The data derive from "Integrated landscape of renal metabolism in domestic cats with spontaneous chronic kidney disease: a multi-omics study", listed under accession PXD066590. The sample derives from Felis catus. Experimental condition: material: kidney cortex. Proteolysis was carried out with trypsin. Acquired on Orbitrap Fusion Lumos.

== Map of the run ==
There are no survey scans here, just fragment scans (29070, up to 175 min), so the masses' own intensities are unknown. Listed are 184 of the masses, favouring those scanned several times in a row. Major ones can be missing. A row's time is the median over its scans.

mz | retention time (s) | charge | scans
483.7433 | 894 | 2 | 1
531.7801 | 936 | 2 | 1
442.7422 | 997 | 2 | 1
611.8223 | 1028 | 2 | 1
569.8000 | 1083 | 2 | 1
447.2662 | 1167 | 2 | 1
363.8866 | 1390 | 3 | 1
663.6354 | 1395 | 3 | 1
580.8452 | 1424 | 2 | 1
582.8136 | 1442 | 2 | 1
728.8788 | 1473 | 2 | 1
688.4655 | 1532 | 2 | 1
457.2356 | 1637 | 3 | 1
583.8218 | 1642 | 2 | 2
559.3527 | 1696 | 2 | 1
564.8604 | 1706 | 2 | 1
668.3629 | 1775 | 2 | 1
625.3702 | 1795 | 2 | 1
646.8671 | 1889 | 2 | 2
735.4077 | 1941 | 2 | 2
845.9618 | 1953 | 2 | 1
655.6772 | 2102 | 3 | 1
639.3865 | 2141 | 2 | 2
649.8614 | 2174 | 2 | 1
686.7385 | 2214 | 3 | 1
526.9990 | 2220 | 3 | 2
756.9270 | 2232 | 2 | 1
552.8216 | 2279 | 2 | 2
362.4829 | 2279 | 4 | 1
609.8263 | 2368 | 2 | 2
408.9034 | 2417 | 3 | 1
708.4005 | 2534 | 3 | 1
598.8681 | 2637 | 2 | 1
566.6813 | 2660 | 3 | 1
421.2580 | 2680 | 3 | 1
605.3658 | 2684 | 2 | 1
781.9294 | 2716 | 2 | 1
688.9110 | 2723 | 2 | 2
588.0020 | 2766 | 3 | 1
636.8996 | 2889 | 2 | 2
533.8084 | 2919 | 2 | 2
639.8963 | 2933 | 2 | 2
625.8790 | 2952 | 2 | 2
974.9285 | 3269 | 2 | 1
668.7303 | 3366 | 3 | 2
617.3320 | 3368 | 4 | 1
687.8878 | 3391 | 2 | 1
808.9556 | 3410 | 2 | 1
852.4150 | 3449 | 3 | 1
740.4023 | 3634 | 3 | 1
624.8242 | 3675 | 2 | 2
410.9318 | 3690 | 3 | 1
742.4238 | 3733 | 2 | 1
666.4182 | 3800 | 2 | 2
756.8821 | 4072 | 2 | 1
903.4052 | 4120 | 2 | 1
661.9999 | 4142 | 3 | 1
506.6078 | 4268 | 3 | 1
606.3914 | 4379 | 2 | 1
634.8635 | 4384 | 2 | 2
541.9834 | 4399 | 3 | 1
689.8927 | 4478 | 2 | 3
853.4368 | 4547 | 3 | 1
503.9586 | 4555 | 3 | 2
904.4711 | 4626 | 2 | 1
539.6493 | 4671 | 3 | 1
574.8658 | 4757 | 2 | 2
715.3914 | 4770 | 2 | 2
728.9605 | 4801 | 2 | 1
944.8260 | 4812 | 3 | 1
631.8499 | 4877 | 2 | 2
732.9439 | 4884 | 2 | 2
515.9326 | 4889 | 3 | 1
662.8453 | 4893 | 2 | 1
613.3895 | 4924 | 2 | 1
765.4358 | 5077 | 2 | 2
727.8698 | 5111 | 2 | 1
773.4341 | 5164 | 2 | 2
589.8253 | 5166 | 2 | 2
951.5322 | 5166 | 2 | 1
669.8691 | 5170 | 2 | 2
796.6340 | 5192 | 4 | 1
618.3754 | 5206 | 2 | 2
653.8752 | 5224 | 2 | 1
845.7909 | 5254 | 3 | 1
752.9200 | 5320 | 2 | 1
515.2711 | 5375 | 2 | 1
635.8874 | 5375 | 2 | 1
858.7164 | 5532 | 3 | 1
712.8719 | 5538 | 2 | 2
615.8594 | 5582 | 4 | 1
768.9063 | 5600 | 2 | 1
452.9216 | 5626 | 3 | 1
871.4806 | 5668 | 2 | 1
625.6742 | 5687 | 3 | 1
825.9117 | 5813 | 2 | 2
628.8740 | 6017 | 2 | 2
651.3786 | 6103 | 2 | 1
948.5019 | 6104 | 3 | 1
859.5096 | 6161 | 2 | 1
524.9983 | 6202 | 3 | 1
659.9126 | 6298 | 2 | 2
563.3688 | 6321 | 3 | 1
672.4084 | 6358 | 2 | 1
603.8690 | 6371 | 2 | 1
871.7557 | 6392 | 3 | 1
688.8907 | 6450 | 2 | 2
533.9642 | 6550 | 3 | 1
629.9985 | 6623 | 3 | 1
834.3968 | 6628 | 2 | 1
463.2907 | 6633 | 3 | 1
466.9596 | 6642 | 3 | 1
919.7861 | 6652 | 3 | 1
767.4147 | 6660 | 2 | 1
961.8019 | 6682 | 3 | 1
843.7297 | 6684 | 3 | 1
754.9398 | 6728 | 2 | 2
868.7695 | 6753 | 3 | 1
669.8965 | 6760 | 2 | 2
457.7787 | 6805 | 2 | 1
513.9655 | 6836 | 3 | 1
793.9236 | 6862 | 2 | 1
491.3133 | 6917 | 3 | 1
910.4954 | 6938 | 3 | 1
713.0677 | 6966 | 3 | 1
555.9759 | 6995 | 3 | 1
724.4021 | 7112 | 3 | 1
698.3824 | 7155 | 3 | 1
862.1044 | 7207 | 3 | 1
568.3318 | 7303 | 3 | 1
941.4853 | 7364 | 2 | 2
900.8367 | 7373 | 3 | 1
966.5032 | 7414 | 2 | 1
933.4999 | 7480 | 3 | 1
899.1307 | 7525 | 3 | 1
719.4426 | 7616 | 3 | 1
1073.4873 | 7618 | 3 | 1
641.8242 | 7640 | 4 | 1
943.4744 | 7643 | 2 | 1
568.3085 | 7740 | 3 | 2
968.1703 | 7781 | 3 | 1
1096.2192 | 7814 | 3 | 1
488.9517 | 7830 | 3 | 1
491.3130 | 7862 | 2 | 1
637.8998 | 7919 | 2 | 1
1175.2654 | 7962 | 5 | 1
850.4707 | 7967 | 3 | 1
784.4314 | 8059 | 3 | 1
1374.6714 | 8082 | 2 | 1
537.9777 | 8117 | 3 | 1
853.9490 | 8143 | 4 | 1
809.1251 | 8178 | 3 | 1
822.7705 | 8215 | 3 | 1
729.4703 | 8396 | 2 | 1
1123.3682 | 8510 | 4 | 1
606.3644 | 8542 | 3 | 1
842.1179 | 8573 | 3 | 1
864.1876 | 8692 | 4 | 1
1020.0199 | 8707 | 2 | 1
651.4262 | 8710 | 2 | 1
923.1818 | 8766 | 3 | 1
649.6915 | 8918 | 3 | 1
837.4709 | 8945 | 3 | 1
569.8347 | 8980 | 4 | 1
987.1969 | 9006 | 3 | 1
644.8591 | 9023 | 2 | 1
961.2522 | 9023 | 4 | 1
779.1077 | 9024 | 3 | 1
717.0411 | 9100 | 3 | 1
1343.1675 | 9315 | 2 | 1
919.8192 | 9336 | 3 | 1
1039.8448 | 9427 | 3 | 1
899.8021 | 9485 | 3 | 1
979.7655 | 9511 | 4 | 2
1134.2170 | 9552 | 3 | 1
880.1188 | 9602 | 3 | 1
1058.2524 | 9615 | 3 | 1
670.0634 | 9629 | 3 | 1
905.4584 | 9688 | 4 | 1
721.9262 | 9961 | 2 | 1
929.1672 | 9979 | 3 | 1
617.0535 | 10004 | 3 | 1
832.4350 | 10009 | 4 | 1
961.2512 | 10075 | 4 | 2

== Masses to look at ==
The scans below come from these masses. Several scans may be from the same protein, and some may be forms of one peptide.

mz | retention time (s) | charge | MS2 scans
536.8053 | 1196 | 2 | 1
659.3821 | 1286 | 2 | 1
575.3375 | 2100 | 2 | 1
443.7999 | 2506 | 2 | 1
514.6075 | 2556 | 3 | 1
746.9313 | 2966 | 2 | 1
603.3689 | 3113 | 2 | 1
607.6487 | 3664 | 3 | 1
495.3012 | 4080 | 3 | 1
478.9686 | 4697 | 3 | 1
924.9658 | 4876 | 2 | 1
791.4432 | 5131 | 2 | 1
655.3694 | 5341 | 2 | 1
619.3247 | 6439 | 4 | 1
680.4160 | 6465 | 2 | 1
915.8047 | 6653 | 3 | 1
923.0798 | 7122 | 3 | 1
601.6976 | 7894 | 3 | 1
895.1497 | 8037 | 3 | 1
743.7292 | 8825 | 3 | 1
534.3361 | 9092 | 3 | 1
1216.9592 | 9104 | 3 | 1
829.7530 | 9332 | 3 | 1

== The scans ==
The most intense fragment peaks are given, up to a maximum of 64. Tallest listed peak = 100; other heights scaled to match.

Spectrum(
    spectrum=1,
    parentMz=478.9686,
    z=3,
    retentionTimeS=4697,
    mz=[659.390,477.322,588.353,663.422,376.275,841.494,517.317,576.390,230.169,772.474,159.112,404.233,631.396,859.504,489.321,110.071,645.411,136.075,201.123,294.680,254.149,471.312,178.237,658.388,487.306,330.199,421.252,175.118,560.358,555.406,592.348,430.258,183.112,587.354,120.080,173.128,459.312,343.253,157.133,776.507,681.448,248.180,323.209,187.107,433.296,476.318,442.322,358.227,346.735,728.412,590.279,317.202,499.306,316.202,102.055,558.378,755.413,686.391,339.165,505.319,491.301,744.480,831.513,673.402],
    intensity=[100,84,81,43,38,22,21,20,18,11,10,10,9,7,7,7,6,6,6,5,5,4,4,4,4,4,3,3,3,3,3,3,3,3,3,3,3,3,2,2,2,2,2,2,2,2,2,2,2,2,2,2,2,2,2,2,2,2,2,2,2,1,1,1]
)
Peptide call: (tmt)-SSIAAISVTK(tmt)
ID confidence: 99%
Not ruled out: none in contention
Protein: AIG1-type G domain-containing protein (A0ABI8AAE0)
Explained peaks:
159.112: int SV-CO
173.128: int SI-CO
183.112: int SI-H2O
187.107: int SV
201.123: int SI
230.169: whole tag
317.202: b1
323.209: y4-H2O^2+
376.275: y1
404.233: b2
459.312: y2-H2O
477.322: y2
489.321: a3
499.306: b3-H2O
517.317: b3
558.378: y3-H2O
560.358: a4
576.390: y3
588.353: b4
631.396: a5
645.411: y4-H2O
659.390: b5
663.422: y4
744.480: a6
772.474: b6
776.507: y5
831.513: a7
841.494: b7-H2O
859.504: b7

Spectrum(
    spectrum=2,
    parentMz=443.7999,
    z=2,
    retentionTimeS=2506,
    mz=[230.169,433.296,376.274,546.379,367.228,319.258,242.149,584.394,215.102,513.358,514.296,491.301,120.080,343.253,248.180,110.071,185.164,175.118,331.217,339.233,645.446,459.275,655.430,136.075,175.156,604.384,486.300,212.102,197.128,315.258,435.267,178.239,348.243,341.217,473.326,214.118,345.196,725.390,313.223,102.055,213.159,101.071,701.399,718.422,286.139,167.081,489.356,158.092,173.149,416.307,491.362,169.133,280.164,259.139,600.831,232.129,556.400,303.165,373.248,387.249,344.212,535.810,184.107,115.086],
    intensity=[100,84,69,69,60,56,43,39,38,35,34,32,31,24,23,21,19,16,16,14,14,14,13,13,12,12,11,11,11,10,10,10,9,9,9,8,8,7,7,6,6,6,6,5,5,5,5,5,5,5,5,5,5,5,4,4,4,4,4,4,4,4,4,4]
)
Peptide call: AGLVIGK(tmt)
ID confidence: 90%
Not ruled out: none in contention
Protein: K Homology domain-containing protein (FUBP1, A0ABI7XH13)
Explained peaks:
101.071: a2
230.169: whole tag
242.149: b3
313.223: a4
341.217: b4
376.274: y1
433.296: y2
546.379: y3
645.446: y4

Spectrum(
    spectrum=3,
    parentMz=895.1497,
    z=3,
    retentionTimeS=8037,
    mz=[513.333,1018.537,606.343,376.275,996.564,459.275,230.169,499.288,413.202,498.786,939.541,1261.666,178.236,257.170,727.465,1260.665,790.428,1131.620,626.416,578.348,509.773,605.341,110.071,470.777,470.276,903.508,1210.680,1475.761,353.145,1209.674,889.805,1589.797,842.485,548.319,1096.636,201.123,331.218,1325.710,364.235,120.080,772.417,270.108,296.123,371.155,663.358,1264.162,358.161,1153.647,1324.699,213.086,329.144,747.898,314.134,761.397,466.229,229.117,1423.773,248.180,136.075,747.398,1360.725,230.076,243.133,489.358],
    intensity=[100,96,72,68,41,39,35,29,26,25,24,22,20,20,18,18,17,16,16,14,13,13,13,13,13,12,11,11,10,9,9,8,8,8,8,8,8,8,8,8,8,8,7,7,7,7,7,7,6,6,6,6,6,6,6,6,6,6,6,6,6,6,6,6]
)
Peptide call: (tmt)-TQFPSLDIEVDGGVGPDTIHK(tmt)
ID confidence: 99%
Not ruled out: none in contention
Protein: Ribulose-phosphate 3-epimerase (RPE, A0ABI7YQ01)
Explained peaks:
110.071: imm(H)
120.080: imm(F)
201.123: int SL
213.086: int PD
229.117: int LD
230.076: int DGG
230.169: whole tag
243.133: int IE
257.170: y2^2+
270.108: int GPD
296.123: int PDT-H2O
314.134: int PDT
329.144: int VDGG
331.218: b1
358.161: int DIE
364.235: y4^2+
371.155: int GPDT
376.275: y1
413.202: int PSLD
459.275: b2
470.276: y6^2+
470.777: y6^2+ iso1
498.786: y7^2+
499.288: y7^2+ iso1
513.333: y2
548.319: y8^2+
578.348: a3
605.341: y10^2+
606.343: b3
626.416: y3
727.465: y4
772.417: b5-H2O
790.428: b5
842.485: y5
903.508: b6
939.541: y6
996.564: y7
1018.537: b7
1131.620: b8
1209.674: y10
1210.680: y10 iso1
1260.665: b9
1261.666: b9 iso1
1324.699: y11
1325.710: y11 iso1
1423.773: y12

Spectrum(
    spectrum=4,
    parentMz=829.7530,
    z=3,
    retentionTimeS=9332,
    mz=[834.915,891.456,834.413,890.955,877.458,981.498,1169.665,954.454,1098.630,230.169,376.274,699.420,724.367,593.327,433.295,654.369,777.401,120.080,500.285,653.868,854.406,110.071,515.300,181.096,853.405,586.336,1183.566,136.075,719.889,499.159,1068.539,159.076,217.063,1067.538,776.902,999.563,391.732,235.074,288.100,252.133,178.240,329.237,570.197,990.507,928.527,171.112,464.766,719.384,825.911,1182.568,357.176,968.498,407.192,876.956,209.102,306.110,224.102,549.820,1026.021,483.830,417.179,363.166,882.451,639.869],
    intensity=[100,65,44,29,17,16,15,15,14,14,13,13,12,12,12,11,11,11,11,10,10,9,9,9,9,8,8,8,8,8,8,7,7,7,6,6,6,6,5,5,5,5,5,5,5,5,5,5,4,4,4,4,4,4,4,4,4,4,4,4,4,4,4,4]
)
Peptide call: no confident match

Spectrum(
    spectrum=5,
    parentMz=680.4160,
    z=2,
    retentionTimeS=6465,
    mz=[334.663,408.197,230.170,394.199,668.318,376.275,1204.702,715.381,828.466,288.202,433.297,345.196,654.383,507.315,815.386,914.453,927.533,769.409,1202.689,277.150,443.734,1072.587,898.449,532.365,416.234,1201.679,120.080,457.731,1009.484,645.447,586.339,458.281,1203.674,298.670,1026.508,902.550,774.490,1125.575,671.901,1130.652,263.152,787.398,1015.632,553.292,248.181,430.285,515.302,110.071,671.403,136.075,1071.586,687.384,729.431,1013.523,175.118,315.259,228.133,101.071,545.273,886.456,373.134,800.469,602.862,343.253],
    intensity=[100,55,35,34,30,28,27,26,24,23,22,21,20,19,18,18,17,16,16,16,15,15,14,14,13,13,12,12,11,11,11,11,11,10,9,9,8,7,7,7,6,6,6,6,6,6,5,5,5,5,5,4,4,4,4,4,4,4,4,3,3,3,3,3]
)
Peptide call: (tmt)-DIQELVGK(tmt)
ID confidence: 99%
Not ruled out: none in contention
Protein: AIG1-type G domain-containing protein (A0ABI8AAE0)
Explained peaks:
101.071: imm(Q)
230.170: whole tag
345.196: b1
376.275: y1
430.285: a2
433.297: y2
458.281: b2
532.365: y3
586.339: b3
645.447: y4
671.403: precursor-H2O^2+
671.901: precursor-NH3^2+
687.384: a4
715.381: b4
774.490: y5
800.469: a5
828.466: b5
902.550: y6
927.533: b6
1015.632: y7

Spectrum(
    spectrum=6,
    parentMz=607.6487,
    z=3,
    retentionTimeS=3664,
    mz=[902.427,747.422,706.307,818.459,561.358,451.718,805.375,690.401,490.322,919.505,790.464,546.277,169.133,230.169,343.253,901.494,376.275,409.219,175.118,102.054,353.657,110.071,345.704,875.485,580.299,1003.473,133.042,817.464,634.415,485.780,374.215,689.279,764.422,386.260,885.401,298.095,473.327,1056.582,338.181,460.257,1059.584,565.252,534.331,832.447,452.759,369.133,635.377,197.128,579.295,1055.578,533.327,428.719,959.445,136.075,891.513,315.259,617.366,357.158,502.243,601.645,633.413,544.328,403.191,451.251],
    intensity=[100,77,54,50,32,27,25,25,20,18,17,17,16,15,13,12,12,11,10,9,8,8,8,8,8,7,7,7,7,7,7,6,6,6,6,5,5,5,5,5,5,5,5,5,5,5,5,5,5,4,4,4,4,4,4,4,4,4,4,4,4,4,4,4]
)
Peptide call: (tmt)-LFAEGATPVC(cam)HAYR
ID confidence: 99%
Not ruled out: none in contention
Protein: Nicotinate-nucleotide pyrophosphorylase [carboxylating] (QPRT, A0ABI8AAB2)
Explained peaks:
102.054: imm(E)
110.071: imm(H)
133.042: imm(C(cam))
136.075: imm(Y)
169.133: int PV-CO
175.118: y1
197.128: int PV
230.169: whole tag
298.095: int C(cam)H
315.259: a1
338.181: y2
343.253: b1
353.657: y5^2+
357.158: int PVC(cam)
369.133: int C(cam)HA
403.191: y6^2+
409.219: y3
451.718: y7^2+
490.322: b2
502.243: y8^2+
546.277: y4
561.358: b3
565.252: int PVC(cam)HA
601.645: precursor-H2O^3+
689.279: y5-NH3
690.401: b4
706.307: y5
747.422: b5
790.464: a6
805.375: y6
818.459: b6
885.401: y7-NH3
891.513: a7
901.494: b7-H2O
902.427: y7
919.505: b7
1003.473: y8

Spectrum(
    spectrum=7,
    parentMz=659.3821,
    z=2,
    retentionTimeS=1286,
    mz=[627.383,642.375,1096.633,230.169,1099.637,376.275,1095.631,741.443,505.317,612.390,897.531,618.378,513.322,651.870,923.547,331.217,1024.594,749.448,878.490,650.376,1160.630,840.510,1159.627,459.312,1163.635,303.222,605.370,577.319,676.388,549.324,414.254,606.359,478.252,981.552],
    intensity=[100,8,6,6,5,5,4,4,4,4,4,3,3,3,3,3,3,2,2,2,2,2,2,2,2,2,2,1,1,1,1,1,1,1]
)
Peptide call: (tmt)-TM(ox)VVHEK(tmt)
ID confidence: 99%
Not ruled out: none in contention
Protein: Superoxide dismutase [Cu-Zn] (A0ABI7XFM9)
Explained peaks:
230.169: whole tag
303.222: a1
331.217: b1
376.275: y1
414.254: b2-CH4SO
478.252: b2
505.317: y2
513.322: b3-CH4SO
549.324: a3
577.319: b3
612.390: b4-CH4SO
627.383: precursor-CH4SO^2+
642.375: y3
650.376: precursor-H2O^2+
676.388: b4
741.443: y4
749.448: b5-CH4SO
840.510: y5
878.490: b6-CH4SO
923.547: y6-CH4SO

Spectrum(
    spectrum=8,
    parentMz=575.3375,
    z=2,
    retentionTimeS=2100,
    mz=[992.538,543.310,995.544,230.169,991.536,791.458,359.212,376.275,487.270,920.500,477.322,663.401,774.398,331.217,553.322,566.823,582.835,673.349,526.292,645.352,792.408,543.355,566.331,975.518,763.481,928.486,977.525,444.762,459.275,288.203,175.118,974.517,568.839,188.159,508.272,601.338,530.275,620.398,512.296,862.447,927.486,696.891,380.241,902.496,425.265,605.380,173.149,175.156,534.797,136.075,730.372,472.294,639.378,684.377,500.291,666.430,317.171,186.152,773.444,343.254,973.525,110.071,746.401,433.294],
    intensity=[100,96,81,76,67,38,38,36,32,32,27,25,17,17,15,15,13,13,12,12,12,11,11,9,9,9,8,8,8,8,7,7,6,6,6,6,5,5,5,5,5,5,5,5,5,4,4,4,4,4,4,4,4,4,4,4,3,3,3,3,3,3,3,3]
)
Peptide call: none found

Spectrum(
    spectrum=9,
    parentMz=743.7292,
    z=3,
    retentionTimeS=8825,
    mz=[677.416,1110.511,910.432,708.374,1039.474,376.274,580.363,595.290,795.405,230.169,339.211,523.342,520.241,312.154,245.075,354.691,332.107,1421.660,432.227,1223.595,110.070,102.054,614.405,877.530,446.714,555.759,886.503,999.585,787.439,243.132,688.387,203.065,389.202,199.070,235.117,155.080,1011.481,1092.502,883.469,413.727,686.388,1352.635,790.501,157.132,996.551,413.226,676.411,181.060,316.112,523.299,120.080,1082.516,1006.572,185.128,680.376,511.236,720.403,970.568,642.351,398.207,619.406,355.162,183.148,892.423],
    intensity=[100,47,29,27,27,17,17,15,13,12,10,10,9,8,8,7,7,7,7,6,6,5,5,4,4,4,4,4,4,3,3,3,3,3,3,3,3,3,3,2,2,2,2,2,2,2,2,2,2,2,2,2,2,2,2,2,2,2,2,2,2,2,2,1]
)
Peptide call: (tmt)-SDYISDEALESLPGFK(tmt)
ID confidence: 99%
Not ruled out: none in contention
Protein: glycerophosphocholine cholinephosphodiesterase (ENPP6, A0ABI7WY19)
Explained peaks:
102.054: imm(E)
120.080: imm(F)
155.080: int PG
157.132: int AL-CO
185.128: int AL
203.065: int SD
230.169: whole tag
243.132: int LE
245.075: int DE
316.112: int DEA
332.107: int SDE
339.211: y4^2+
376.274: y1
432.227: b2
523.342: y2
580.363: y3
595.290: b3
677.416: y4
680.376: a4
708.374: b4
790.501: y5
795.405: b5
877.530: y6
892.423: b6-H2O
910.432: b6
1006.572: y7
1011.481: a7
1039.474: b7
1082.516: a8
1092.502: b8-H2O
1110.511: b8
1223.595: b9
1352.635: b10
1421.660: b11-H2O

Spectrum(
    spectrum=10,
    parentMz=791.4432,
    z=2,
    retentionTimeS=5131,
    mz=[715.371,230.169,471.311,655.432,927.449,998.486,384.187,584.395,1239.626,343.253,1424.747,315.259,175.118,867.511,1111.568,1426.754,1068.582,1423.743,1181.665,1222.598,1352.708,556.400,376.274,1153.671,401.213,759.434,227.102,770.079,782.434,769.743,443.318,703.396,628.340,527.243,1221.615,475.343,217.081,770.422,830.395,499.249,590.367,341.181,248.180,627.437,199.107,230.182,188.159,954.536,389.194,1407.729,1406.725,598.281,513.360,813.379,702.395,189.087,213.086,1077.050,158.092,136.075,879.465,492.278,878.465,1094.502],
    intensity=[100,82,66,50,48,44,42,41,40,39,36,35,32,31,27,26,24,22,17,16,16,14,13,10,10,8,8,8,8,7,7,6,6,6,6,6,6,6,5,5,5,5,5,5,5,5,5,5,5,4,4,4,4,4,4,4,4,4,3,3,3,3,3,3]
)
Peptide call: (tmt)-IQIAPDSGGLPER
ID confidence: 99%
Not ruled out: none in contention
Protein: K Homology domain-containing protein (FUBP1, A0ABI7XH13)
Explained peaks:
158.092: y1-NH3
175.118: y1
199.107: int PE-CO
213.086: int PD
227.102: int PE
230.169: whole tag
315.259: a1
343.253: b1
384.187: y3-NH3
401.213: y3
443.318: a2
471.311: b2
527.243: int PDSGGL
556.400: a3
584.395: b3
627.437: a4
628.340: y6
655.432: b4
715.371: y7
782.434: precursor-H2O^2+
830.395: y8
867.511: b6
927.449: y9
954.536: b7
998.486: y10
1068.582: b9
1111.568: y11
1153.671: a10
1181.665: b10
1221.615: y12-H2O
1222.598: y12-NH3
1239.626: y12

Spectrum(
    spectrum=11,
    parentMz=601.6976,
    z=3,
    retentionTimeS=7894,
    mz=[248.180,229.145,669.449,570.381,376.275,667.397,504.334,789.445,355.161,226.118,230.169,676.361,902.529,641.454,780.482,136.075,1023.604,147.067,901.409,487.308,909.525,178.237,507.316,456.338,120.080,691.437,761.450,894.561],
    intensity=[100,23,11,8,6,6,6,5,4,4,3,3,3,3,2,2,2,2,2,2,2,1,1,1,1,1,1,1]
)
Peptide call: (tmt)-ILNVPQELYQK(tmt)
ID confidence: 99%
Not ruled out: none in contention
Protein: Acetyl-CoA carboxylase 1 (ACACA, A0ABI8ACI9)
Explained peaks:
136.075: imm(Y)
230.169: whole tag
355.161: int PQE
376.275: y1
456.338: b2
487.308: y2-NH3
504.334: y2
570.381: b3
641.454: a4
667.397: y3
669.449: b4
780.482: y4
894.561: b6
909.525: y5
1023.604: b7

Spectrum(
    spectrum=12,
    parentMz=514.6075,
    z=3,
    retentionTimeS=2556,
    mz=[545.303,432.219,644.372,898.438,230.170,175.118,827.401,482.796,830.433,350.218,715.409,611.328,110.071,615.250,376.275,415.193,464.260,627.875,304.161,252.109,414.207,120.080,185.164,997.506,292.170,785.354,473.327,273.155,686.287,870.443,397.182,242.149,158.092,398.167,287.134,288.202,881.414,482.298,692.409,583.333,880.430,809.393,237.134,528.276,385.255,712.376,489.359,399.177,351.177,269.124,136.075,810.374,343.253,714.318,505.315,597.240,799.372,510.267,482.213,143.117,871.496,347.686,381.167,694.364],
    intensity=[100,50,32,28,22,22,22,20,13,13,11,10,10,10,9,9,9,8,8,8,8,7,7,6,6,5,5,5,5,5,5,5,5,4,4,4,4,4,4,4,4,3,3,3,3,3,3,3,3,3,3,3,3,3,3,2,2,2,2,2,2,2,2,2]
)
Peptide call: LVHNFTDAVIQER
ID confidence: 99%
Not ruled out: none in contention
Protein: Cytochrome P450 family 4 subfamily F member 3 (CYP4F3, A0ABI8AG90)
Explained peaks:
110.071: imm(H)
120.080: imm(F)
158.092: y1-NH3
175.118: y1
185.164: a2
237.134: int VH
242.149: int IQ
252.109: int HN
273.155: y4^2+
287.134: y2-NH3
304.161: y2
347.686: b6-H2O^2+
350.218: b3
351.177: int VHN
399.177: int HNF
414.207: b7^2+
415.193: y3-NH3
432.219: y3
464.260: b4
528.276: y4-NH3
545.303: y4
583.333: a5
611.328: b5
644.372: y5
694.364: b6-H2O
712.376: b6
715.409: y6
809.393: b7-H2O
810.374: b7-NH3
827.401: b7
830.433: y7
870.443: a8
880.430: b8-H2O
881.414: b8-NH3
898.438: b8
997.506: b9

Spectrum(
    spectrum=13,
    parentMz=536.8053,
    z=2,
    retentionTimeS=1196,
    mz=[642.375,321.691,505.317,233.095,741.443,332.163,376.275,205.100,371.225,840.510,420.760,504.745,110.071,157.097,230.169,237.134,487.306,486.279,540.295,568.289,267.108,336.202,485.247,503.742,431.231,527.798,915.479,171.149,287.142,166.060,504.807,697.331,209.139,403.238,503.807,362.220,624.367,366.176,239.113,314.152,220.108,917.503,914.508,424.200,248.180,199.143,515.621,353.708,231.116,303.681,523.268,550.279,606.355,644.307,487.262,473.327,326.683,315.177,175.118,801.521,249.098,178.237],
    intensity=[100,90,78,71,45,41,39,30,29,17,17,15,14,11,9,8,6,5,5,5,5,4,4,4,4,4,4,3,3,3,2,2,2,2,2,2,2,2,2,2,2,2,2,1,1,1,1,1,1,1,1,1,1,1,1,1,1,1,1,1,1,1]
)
Against scan 7, the neutral mass is about 245.15 Da lighter. The peaks in common include that scan's y1, y2, y3, y4 and y5. Moved by the same mass: that scan's b2 to 233.095, b3 to 332.163, b4 to 431.231.
Peptide call: TMVVHEK(tmt)
ID confidence: 99%
Not ruled out: none in contention
Protein: Superoxide dismutase [Cu-Zn] (A0ABI7XFM9)
Explained peaks:
110.071: imm(H)
171.149: int VV-CO
199.143: int VV
205.100: a2
209.139: int VH-CO
230.169: whole tag
231.116: int MV
233.095: b2
237.134: int VH
239.113: int HE-CO
249.098: int HE-H2O
267.108: int HE
314.152: b3-H2O
332.163: b3
336.202: int VVH
362.220: y4-H2O^2+
366.176: int VHE
371.225: y4^2+
376.275: y1
403.238: a4
420.760: y5^2+
431.231: b4
486.279: y6^2+
487.306: y2-H2O
505.317: y2
527.798: precursor-H2O^2+
540.295: a5
550.279: b5-H2O
568.289: b5
624.367: y3-H2O
642.375: y3
697.331: b6
741.443: y4
840.510: y5

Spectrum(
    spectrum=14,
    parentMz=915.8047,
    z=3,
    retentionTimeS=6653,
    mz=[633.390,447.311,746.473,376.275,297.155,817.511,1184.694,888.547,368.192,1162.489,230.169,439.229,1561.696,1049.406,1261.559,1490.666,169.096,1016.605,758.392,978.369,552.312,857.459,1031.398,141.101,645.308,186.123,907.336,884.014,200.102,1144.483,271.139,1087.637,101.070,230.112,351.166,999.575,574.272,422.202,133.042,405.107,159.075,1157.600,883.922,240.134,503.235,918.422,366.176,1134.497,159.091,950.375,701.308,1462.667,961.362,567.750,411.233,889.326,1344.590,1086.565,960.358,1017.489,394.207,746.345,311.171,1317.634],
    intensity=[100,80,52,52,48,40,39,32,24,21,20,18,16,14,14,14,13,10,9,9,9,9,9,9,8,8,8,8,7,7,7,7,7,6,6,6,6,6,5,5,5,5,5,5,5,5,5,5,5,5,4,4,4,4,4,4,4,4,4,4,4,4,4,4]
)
Peptide call: EDC(cam)PGPNHAALVTGAAPAQAALWAK(tmt)
ID confidence: 99%
Not ruled out: none in contention
Protein: Nicotinate-nucleotide pyrophosphorylase [carboxylating] (QPRT, A0ABI8AAB2)
Explained peaks:
101.070: imm(Q)
133.042: imm(C(cam))
141.101: int AP-CO
159.075: int TG
159.091: imm(W)
169.096: int AP
200.102: int AQ
230.112: int TGA
230.169: whole tag
240.134: int AAP
271.139: int AQA
297.155: int PAQ
311.171: int AAPA
366.176: int PGPN
368.192: int APAQ
376.275: y1
405.107: b3
439.229: int PAQAA
447.311: y2
503.235: int PGPNH
552.312: int PAQAAL
574.272: int PGPNHA
633.390: y3
701.308: b14-H2O^2+
746.473: y4
817.511: y5
888.547: y6
889.326: b8-H2O
907.336: b8
950.375: a9
960.358: b9-H2O
961.362: b9-H2O iso1
978.369: b9
999.575: y7-NH3
1016.605: y7
1031.398: b10-H2O
1049.406: b10
1087.637: y8
1134.497: a11
1144.483: b11-H2O
1162.489: b11
1184.694: y9
1261.559: b12
1344.590: b13-H2O
1462.667: a15
1490.666: b15
1561.696: b16

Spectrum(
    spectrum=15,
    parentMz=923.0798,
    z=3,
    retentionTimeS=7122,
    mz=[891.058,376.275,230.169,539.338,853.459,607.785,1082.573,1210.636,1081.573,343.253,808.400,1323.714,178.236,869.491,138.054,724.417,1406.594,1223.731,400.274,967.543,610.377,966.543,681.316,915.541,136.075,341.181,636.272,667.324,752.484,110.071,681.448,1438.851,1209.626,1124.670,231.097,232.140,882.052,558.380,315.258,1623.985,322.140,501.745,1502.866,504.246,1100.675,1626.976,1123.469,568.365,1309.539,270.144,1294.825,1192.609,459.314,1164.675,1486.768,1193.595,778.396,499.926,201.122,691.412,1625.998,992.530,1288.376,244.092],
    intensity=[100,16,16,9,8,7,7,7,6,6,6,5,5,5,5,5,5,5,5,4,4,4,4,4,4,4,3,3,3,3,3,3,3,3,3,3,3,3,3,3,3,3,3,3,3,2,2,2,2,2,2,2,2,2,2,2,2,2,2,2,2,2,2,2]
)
Peptide call: (tmt)-SYQAEHGPDFPWSVGEDMSADGR
ID confidence: 90%
Not ruled out: none in contention
Protein: Phosphatidylserine lipase ABHD16A (ABHD16A, A0ABI7ZHX2)
Explained peaks:
110.071: imm(H)
136.075: imm(Y)
230.169: whole tag
232.140: y2
501.745: b7^2+
607.785: b9^2+
636.272: y6
681.316: b10^2+
808.400: b5
1123.469: y11
1309.539: y12
1406.594: y13

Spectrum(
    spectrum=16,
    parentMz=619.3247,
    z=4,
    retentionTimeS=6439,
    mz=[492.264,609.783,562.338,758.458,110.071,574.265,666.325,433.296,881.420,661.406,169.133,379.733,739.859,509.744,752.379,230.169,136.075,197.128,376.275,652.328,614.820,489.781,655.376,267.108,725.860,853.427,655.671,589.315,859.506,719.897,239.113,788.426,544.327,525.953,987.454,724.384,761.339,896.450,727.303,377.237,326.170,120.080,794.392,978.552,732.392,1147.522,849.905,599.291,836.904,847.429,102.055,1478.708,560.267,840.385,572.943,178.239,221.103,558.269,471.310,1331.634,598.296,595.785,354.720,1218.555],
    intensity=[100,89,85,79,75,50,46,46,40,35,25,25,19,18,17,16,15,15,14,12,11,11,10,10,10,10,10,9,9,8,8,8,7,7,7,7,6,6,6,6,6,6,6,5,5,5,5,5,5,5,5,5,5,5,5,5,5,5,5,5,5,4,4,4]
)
Peptide call: (tmt)-FDPYEHEALFHTPVEGK(tmt)
ID confidence: 99%
Not ruled out: none in contention
Protein: GrpE protein homolog (GRPEL1, A0ABI7ZW97)
Explained peaks:
102.055: imm(E)
110.071: imm(H)
120.080: imm(F)
136.075: imm(Y)
169.133: int PV-CO
197.128: int PV
221.103: int HT-H2O
230.169: whole tag
239.113: int HT
267.108: int EH
326.170: int PVE
376.275: y1
377.237: b1
379.733: y5^2+
433.296: y2
489.781: y7-H2O^2+
492.264: b2
509.744: b6^2+
544.327: y3-H2O
562.338: y3
572.943: b12^3+
574.265: b7^2+
589.315: b3
609.783: b8^2+
614.820: precursor-H2O^4+
655.376: y10-H2O^2+
661.406: y4
666.325: b9^2+
719.897: y11-H2O^2+
724.384: a4
727.303: int PYEHEA
739.859: b10^2+
752.379: b4
758.458: y5
788.426: y12-H2O^2+
849.905: b12-H2O^2+
853.427: a5
859.506: y6
881.420: b5
978.552: y7-H2O
1147.522: b7
1218.555: b8
1331.634: b9
1478.708: b10

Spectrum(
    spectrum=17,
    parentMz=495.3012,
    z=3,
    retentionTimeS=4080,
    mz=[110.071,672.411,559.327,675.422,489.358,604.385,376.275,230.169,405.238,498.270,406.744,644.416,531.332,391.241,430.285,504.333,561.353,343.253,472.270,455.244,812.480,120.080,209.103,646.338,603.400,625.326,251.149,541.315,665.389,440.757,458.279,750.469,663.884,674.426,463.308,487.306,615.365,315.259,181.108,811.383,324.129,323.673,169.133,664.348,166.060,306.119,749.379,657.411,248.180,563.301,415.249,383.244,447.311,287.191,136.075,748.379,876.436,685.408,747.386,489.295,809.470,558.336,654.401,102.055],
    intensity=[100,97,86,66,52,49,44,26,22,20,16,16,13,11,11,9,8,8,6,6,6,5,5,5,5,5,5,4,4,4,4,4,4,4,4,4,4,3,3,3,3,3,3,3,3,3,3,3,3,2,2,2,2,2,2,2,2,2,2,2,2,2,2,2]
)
Peptide call: (tmt)-LSELHADLK(tmt)
ID confidence: 99%
Not ruled out: none in contention
Protein: LDL receptor related protein associated protein 1 (LRPAP1, A0ABI7ZB08)
Explained peaks:
102.055: imm(E)
110.071: imm(H)
181.108: int HA-CO
209.103: int HA
230.169: whole tag
251.149: int LH
315.259: a1
324.129: int HAD
343.253: b1
376.275: y1
405.238: b5^2+
406.744: y5^2+
430.285: b2
440.757: b6^2+
489.295: precursor-H2O^3+
489.358: y2
498.270: b7^2+
531.332: a3
541.315: b3-H2O
559.327: b3
604.385: y3
644.416: a4
654.401: b4-H2O
657.411: y4-H2O
672.411: b4
675.422: y4
809.470: b5
812.480: y5

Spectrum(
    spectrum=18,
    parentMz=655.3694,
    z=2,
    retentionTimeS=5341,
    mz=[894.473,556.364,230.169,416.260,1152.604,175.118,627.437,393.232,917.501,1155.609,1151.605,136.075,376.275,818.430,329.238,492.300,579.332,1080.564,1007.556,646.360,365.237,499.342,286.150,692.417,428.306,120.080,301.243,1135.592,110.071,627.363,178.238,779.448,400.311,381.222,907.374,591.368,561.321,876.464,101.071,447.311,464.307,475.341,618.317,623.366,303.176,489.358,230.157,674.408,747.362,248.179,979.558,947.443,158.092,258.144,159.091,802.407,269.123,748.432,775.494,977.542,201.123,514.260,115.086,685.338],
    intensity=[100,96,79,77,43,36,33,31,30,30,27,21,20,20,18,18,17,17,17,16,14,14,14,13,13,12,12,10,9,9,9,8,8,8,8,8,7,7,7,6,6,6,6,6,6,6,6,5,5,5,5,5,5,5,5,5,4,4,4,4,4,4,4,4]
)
Peptide call: (tmt)-YVSLSDLQR
ID confidence: 99%
Not ruled out: none in contention
Protein: glycerophosphocholine cholinephosphodiesterase (ENPP6, A0ABI7WY19)
Explained peaks:
101.071: imm(Q)
136.075: imm(Y)
158.092: y1-NH3
175.118: y1
201.123: int SL
230.169: whole tag
286.150: y2-NH3
303.176: y2
365.237: a1
393.232: b1
416.260: y3
464.307: a2
492.300: b2
514.260: y4-NH3
561.321: b3-H2O
579.332: b3
618.317: y5
646.360: precursor-H2O^2+
674.408: b4-H2O
692.417: b4
779.448: b5
818.430: y7
876.464: b6-H2O
894.473: b6
917.501: y8
979.558: a7
1007.556: b7

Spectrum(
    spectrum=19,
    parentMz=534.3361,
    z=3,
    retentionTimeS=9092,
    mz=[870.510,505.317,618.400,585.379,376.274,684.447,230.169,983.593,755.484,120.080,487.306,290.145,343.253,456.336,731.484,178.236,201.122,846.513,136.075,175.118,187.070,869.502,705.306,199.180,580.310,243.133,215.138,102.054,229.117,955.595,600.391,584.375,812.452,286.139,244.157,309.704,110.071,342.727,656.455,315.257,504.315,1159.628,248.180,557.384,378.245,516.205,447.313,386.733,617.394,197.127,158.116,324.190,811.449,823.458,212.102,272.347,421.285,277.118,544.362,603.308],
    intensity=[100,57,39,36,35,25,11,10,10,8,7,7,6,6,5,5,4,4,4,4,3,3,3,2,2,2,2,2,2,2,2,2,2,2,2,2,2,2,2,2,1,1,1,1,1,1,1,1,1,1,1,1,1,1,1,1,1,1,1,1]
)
Peptide call: (tmt)-LLEVADILEK(tmt)
ID confidence: 99%
Not ruled out: none in contention
Protein: GrpE protein homolog (GRPEL1, A0ABI7ZW97)
Explained peaks:
102.054: imm(E)
187.070: int AD
201.122: int EV-CO
215.138: int LE-CO
229.117: int EV
230.169: whole tag
243.133: int LE
244.157: y2-H2O^2+
286.139: int VAD
309.704: y3^2+
315.257: a1
343.253: b1
376.274: y1
456.336: b2
487.306: y2-H2O
505.317: y2
557.384: a3
585.379: b3
600.391: y3-H2O
618.400: y3
656.455: a4
684.447: b4
731.484: y4
755.484: b5
846.513: y5
870.510: b6
955.595: a7
983.593: b7

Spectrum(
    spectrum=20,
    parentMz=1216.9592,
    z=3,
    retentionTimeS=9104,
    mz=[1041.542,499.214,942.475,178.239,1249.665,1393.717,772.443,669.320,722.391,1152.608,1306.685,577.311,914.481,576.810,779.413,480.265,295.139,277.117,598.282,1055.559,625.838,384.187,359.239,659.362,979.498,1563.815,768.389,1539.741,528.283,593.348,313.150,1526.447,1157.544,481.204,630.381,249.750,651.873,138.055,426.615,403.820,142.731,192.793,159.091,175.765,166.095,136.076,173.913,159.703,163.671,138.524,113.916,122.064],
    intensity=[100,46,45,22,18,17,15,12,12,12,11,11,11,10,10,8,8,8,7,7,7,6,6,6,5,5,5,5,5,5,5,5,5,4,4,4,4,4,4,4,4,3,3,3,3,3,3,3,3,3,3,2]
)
Peptide call: unassigned
Seems to contain ions of: (tmt)-SYIEGYVPSQADVAVFEAVSGPPPADLYHALR, 3+, precursor 1216.63. Ions: y3 359.239, b2 480.265, b3 593.348, y5 659.362, b4 722.391, y6 772.443, b5 779.413, b6 942.475, b7 1041.542, y9 1055.559, y11 1249.665, y12 1306.685, y13 1393.717

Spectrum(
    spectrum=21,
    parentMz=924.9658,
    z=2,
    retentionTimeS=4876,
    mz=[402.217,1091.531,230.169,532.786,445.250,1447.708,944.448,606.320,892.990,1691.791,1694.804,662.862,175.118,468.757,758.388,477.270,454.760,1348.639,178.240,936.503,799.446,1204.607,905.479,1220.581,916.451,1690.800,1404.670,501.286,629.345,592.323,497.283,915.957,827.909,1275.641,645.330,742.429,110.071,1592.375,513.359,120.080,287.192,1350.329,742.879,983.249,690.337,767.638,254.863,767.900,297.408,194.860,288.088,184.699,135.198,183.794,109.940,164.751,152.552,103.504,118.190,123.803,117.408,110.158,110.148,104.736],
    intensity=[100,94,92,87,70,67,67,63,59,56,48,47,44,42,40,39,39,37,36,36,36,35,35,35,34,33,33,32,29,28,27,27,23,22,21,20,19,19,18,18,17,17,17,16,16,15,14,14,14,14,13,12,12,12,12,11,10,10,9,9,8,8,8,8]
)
Peptide call: (tmt)-GDVQEGEFIAEGGGVR
ID confidence: 99%
Not ruled out: none in contention
Protein: Fibrinogen alpha chain (FGA, A0ABI7Z0H7)
Explained peaks:
120.080: imm(F)
175.118: y1
230.169: whole tag
287.192: b1
402.217: b2
445.250: y5
501.286: b3
629.345: b4
645.330: y7
758.388: b5
905.479: y9
915.957: precursor-H2O^2+
916.451: precursor-NH3^2+
944.448: b7
1091.531: b8
1204.607: b9
1220.581: y12
1275.641: b10
1348.639: y13
1404.670: b11
1447.708: y14

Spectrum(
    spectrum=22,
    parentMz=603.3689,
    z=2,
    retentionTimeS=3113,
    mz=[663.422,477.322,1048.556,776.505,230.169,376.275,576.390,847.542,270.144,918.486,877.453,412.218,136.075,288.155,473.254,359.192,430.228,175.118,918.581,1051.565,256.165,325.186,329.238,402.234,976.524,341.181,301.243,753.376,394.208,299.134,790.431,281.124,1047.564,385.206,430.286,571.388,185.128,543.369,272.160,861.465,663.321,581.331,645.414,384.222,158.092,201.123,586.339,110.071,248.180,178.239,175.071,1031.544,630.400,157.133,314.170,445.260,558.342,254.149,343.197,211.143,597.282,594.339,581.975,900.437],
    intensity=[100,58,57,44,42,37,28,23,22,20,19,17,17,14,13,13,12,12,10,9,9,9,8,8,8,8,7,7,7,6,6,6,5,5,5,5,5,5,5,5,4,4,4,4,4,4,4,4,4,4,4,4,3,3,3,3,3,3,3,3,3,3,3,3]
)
Against scan 1, this peptide measures about 229.16 Da lighter. Shared peaks include scan 1's y1, y2, y3, y4 and y5. Moved by the same mass: scan 1's b2 to 175.071, b3 to 288.155, b4 to 359.192, b5 to 430.228.
Peptide call: SSIAAISVTK(tmt)
ID confidence: 99%
Not ruled out: none in contention
Protein: AIG1-type G domain-containing protein (A0ABI8AAE0)
Explained peaks:
157.133: int IA-CO
175.071: b2
185.128: int IA
201.123: int SI
230.169: whole tag
254.149: int SIA-H2O
256.165: int IAA
270.144: b3-H2O
272.160: int SIA
288.155: b3
341.181: b4-H2O
343.197: int SIAA
359.192: b4
376.275: y1
402.234: a5
412.218: b5-H2O
430.228: b5
477.322: y2
576.390: y3
645.414: y4-H2O
663.422: y4
776.505: y5
847.542: y6
918.581: y7

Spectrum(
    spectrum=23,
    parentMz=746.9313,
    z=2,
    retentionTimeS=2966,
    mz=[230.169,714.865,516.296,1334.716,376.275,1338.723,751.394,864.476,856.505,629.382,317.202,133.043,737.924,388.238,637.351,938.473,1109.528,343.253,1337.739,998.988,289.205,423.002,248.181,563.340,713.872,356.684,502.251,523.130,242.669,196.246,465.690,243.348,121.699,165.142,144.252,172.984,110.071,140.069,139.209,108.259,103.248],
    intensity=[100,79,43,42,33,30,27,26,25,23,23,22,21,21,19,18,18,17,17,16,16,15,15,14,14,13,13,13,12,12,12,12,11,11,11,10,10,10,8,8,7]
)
Peptide call: (tmt)-SAQLLNTC(cam)K(tmt)
ID confidence: 99%
Not ruled out: none in contention
Protein: Aminoacyl-transfer RNA synthetases class-II family profile domain-containing protein (DARS2, A0ABI7WC23)
Explained peaks:
133.043: imm(C(cam))
230.169: whole tag
289.205: a1
317.202: b1
376.275: y1
388.238: b2
516.296: b3
629.382: b4
637.351: y3
737.924: precursor-H2O^2+
751.394: y4
856.505: b6
864.476: y5

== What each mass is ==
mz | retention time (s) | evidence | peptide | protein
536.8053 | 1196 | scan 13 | TMVVHEK(tmt) | Superoxide dismutase [Cu-Zn] (A0ABI7XFM9)
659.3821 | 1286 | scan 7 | (tmt)-TM(ox)VVHEK(tmt) | Superoxide dismutase [Cu-Zn] (A0ABI7XFM9)
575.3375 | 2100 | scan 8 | not assigned | -
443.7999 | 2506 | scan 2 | AGLVIGK(tmt) | FUBP1
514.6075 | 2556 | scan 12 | LVHNFTDAVIQER | CYP4F3
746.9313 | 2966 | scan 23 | (tmt)-SAQLLNTC(cam)K(tmt) | DARS2
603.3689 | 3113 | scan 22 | SSIAAISVTK(tmt) | AIG1-type G domain-containing protein (A0ABI8AAE0)
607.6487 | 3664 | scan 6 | (tmt)-LFAEGATPVC(cam)HAYR | QPRT
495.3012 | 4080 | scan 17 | (tmt)-LSELHADLK(tmt) | LRPAP1
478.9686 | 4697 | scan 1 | (tmt)-SSIAAISVTK(tmt) | AIG1-type G domain-containing protein (A0ABI8AAE0)
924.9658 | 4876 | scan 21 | (tmt)-GDVQEGEFIAEGGGVR | FGA
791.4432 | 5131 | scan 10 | (tmt)-IQIAPDSGGLPER | FUBP1
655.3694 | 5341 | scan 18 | (tmt)-YVSLSDLQR | ENPP6
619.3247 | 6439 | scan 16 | (tmt)-FDPYEHEALFHTPVEGK(tmt) | GRPEL1
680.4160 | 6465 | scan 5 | (tmt)-DIQELVGK(tmt) | AIG1-type G domain-containing protein (A0ABI8AAE0)
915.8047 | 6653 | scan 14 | EDC(cam)PGPNHAALVTGAAPAQAALWAK(tmt) | QPRT
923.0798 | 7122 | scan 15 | (tmt)-SYQAEHGPDFPWSVGEDMSADGR | ABHD16A
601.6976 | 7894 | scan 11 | (tmt)-ILNVPQELYQK(tmt) | ACACA
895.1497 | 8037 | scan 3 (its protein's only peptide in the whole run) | (tmt)-TQFPSLDIEVDGGVGPDTIHK(tmt) | RPE (rests on one peptide)
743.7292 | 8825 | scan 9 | (tmt)-SDYISDEALESLPGFK(tmt) | ENPP6
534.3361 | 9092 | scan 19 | (tmt)-LLEVADILEK(tmt) | GRPEL1
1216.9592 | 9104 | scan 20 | not assigned | -
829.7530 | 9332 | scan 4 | not assigned | -

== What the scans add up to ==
- Scans 1, 5 and 22: 2 peptides of AIG1-type G domain-containing protein (A0ABI8AAE0). These scans cover residues 178-187 and 294-301 of its 447 residues.
- Scans 2 and 10: 2 peptides of K Homology domain-containing protein (FUBP1, A0ABI7XH13). These scans cover residues 154-166 and 217-223 of its 664 residues.
- Scans 6 and 14: 2 peptides of Nicotinate-nucleotide pyrophosphorylase [carboxylating] (QPRT, A0ABI8AAB2). These scans cover residues 30-54 and 290-303 of its 304 residues.
- Scans 9 and 18: 2 peptides of glycerophosphocholine cholinephosphodiesterase (ENPP6, A0ABI7WY19). These scans cover residues 92-107 and 314-322 of its 496 residues.
- Scans 16 and 19: 2 peptides of GrpE protein homolog (GRPEL1, A0ABI7ZW97). These scans cover residues 111-120 and 170-186 of its 217 residues.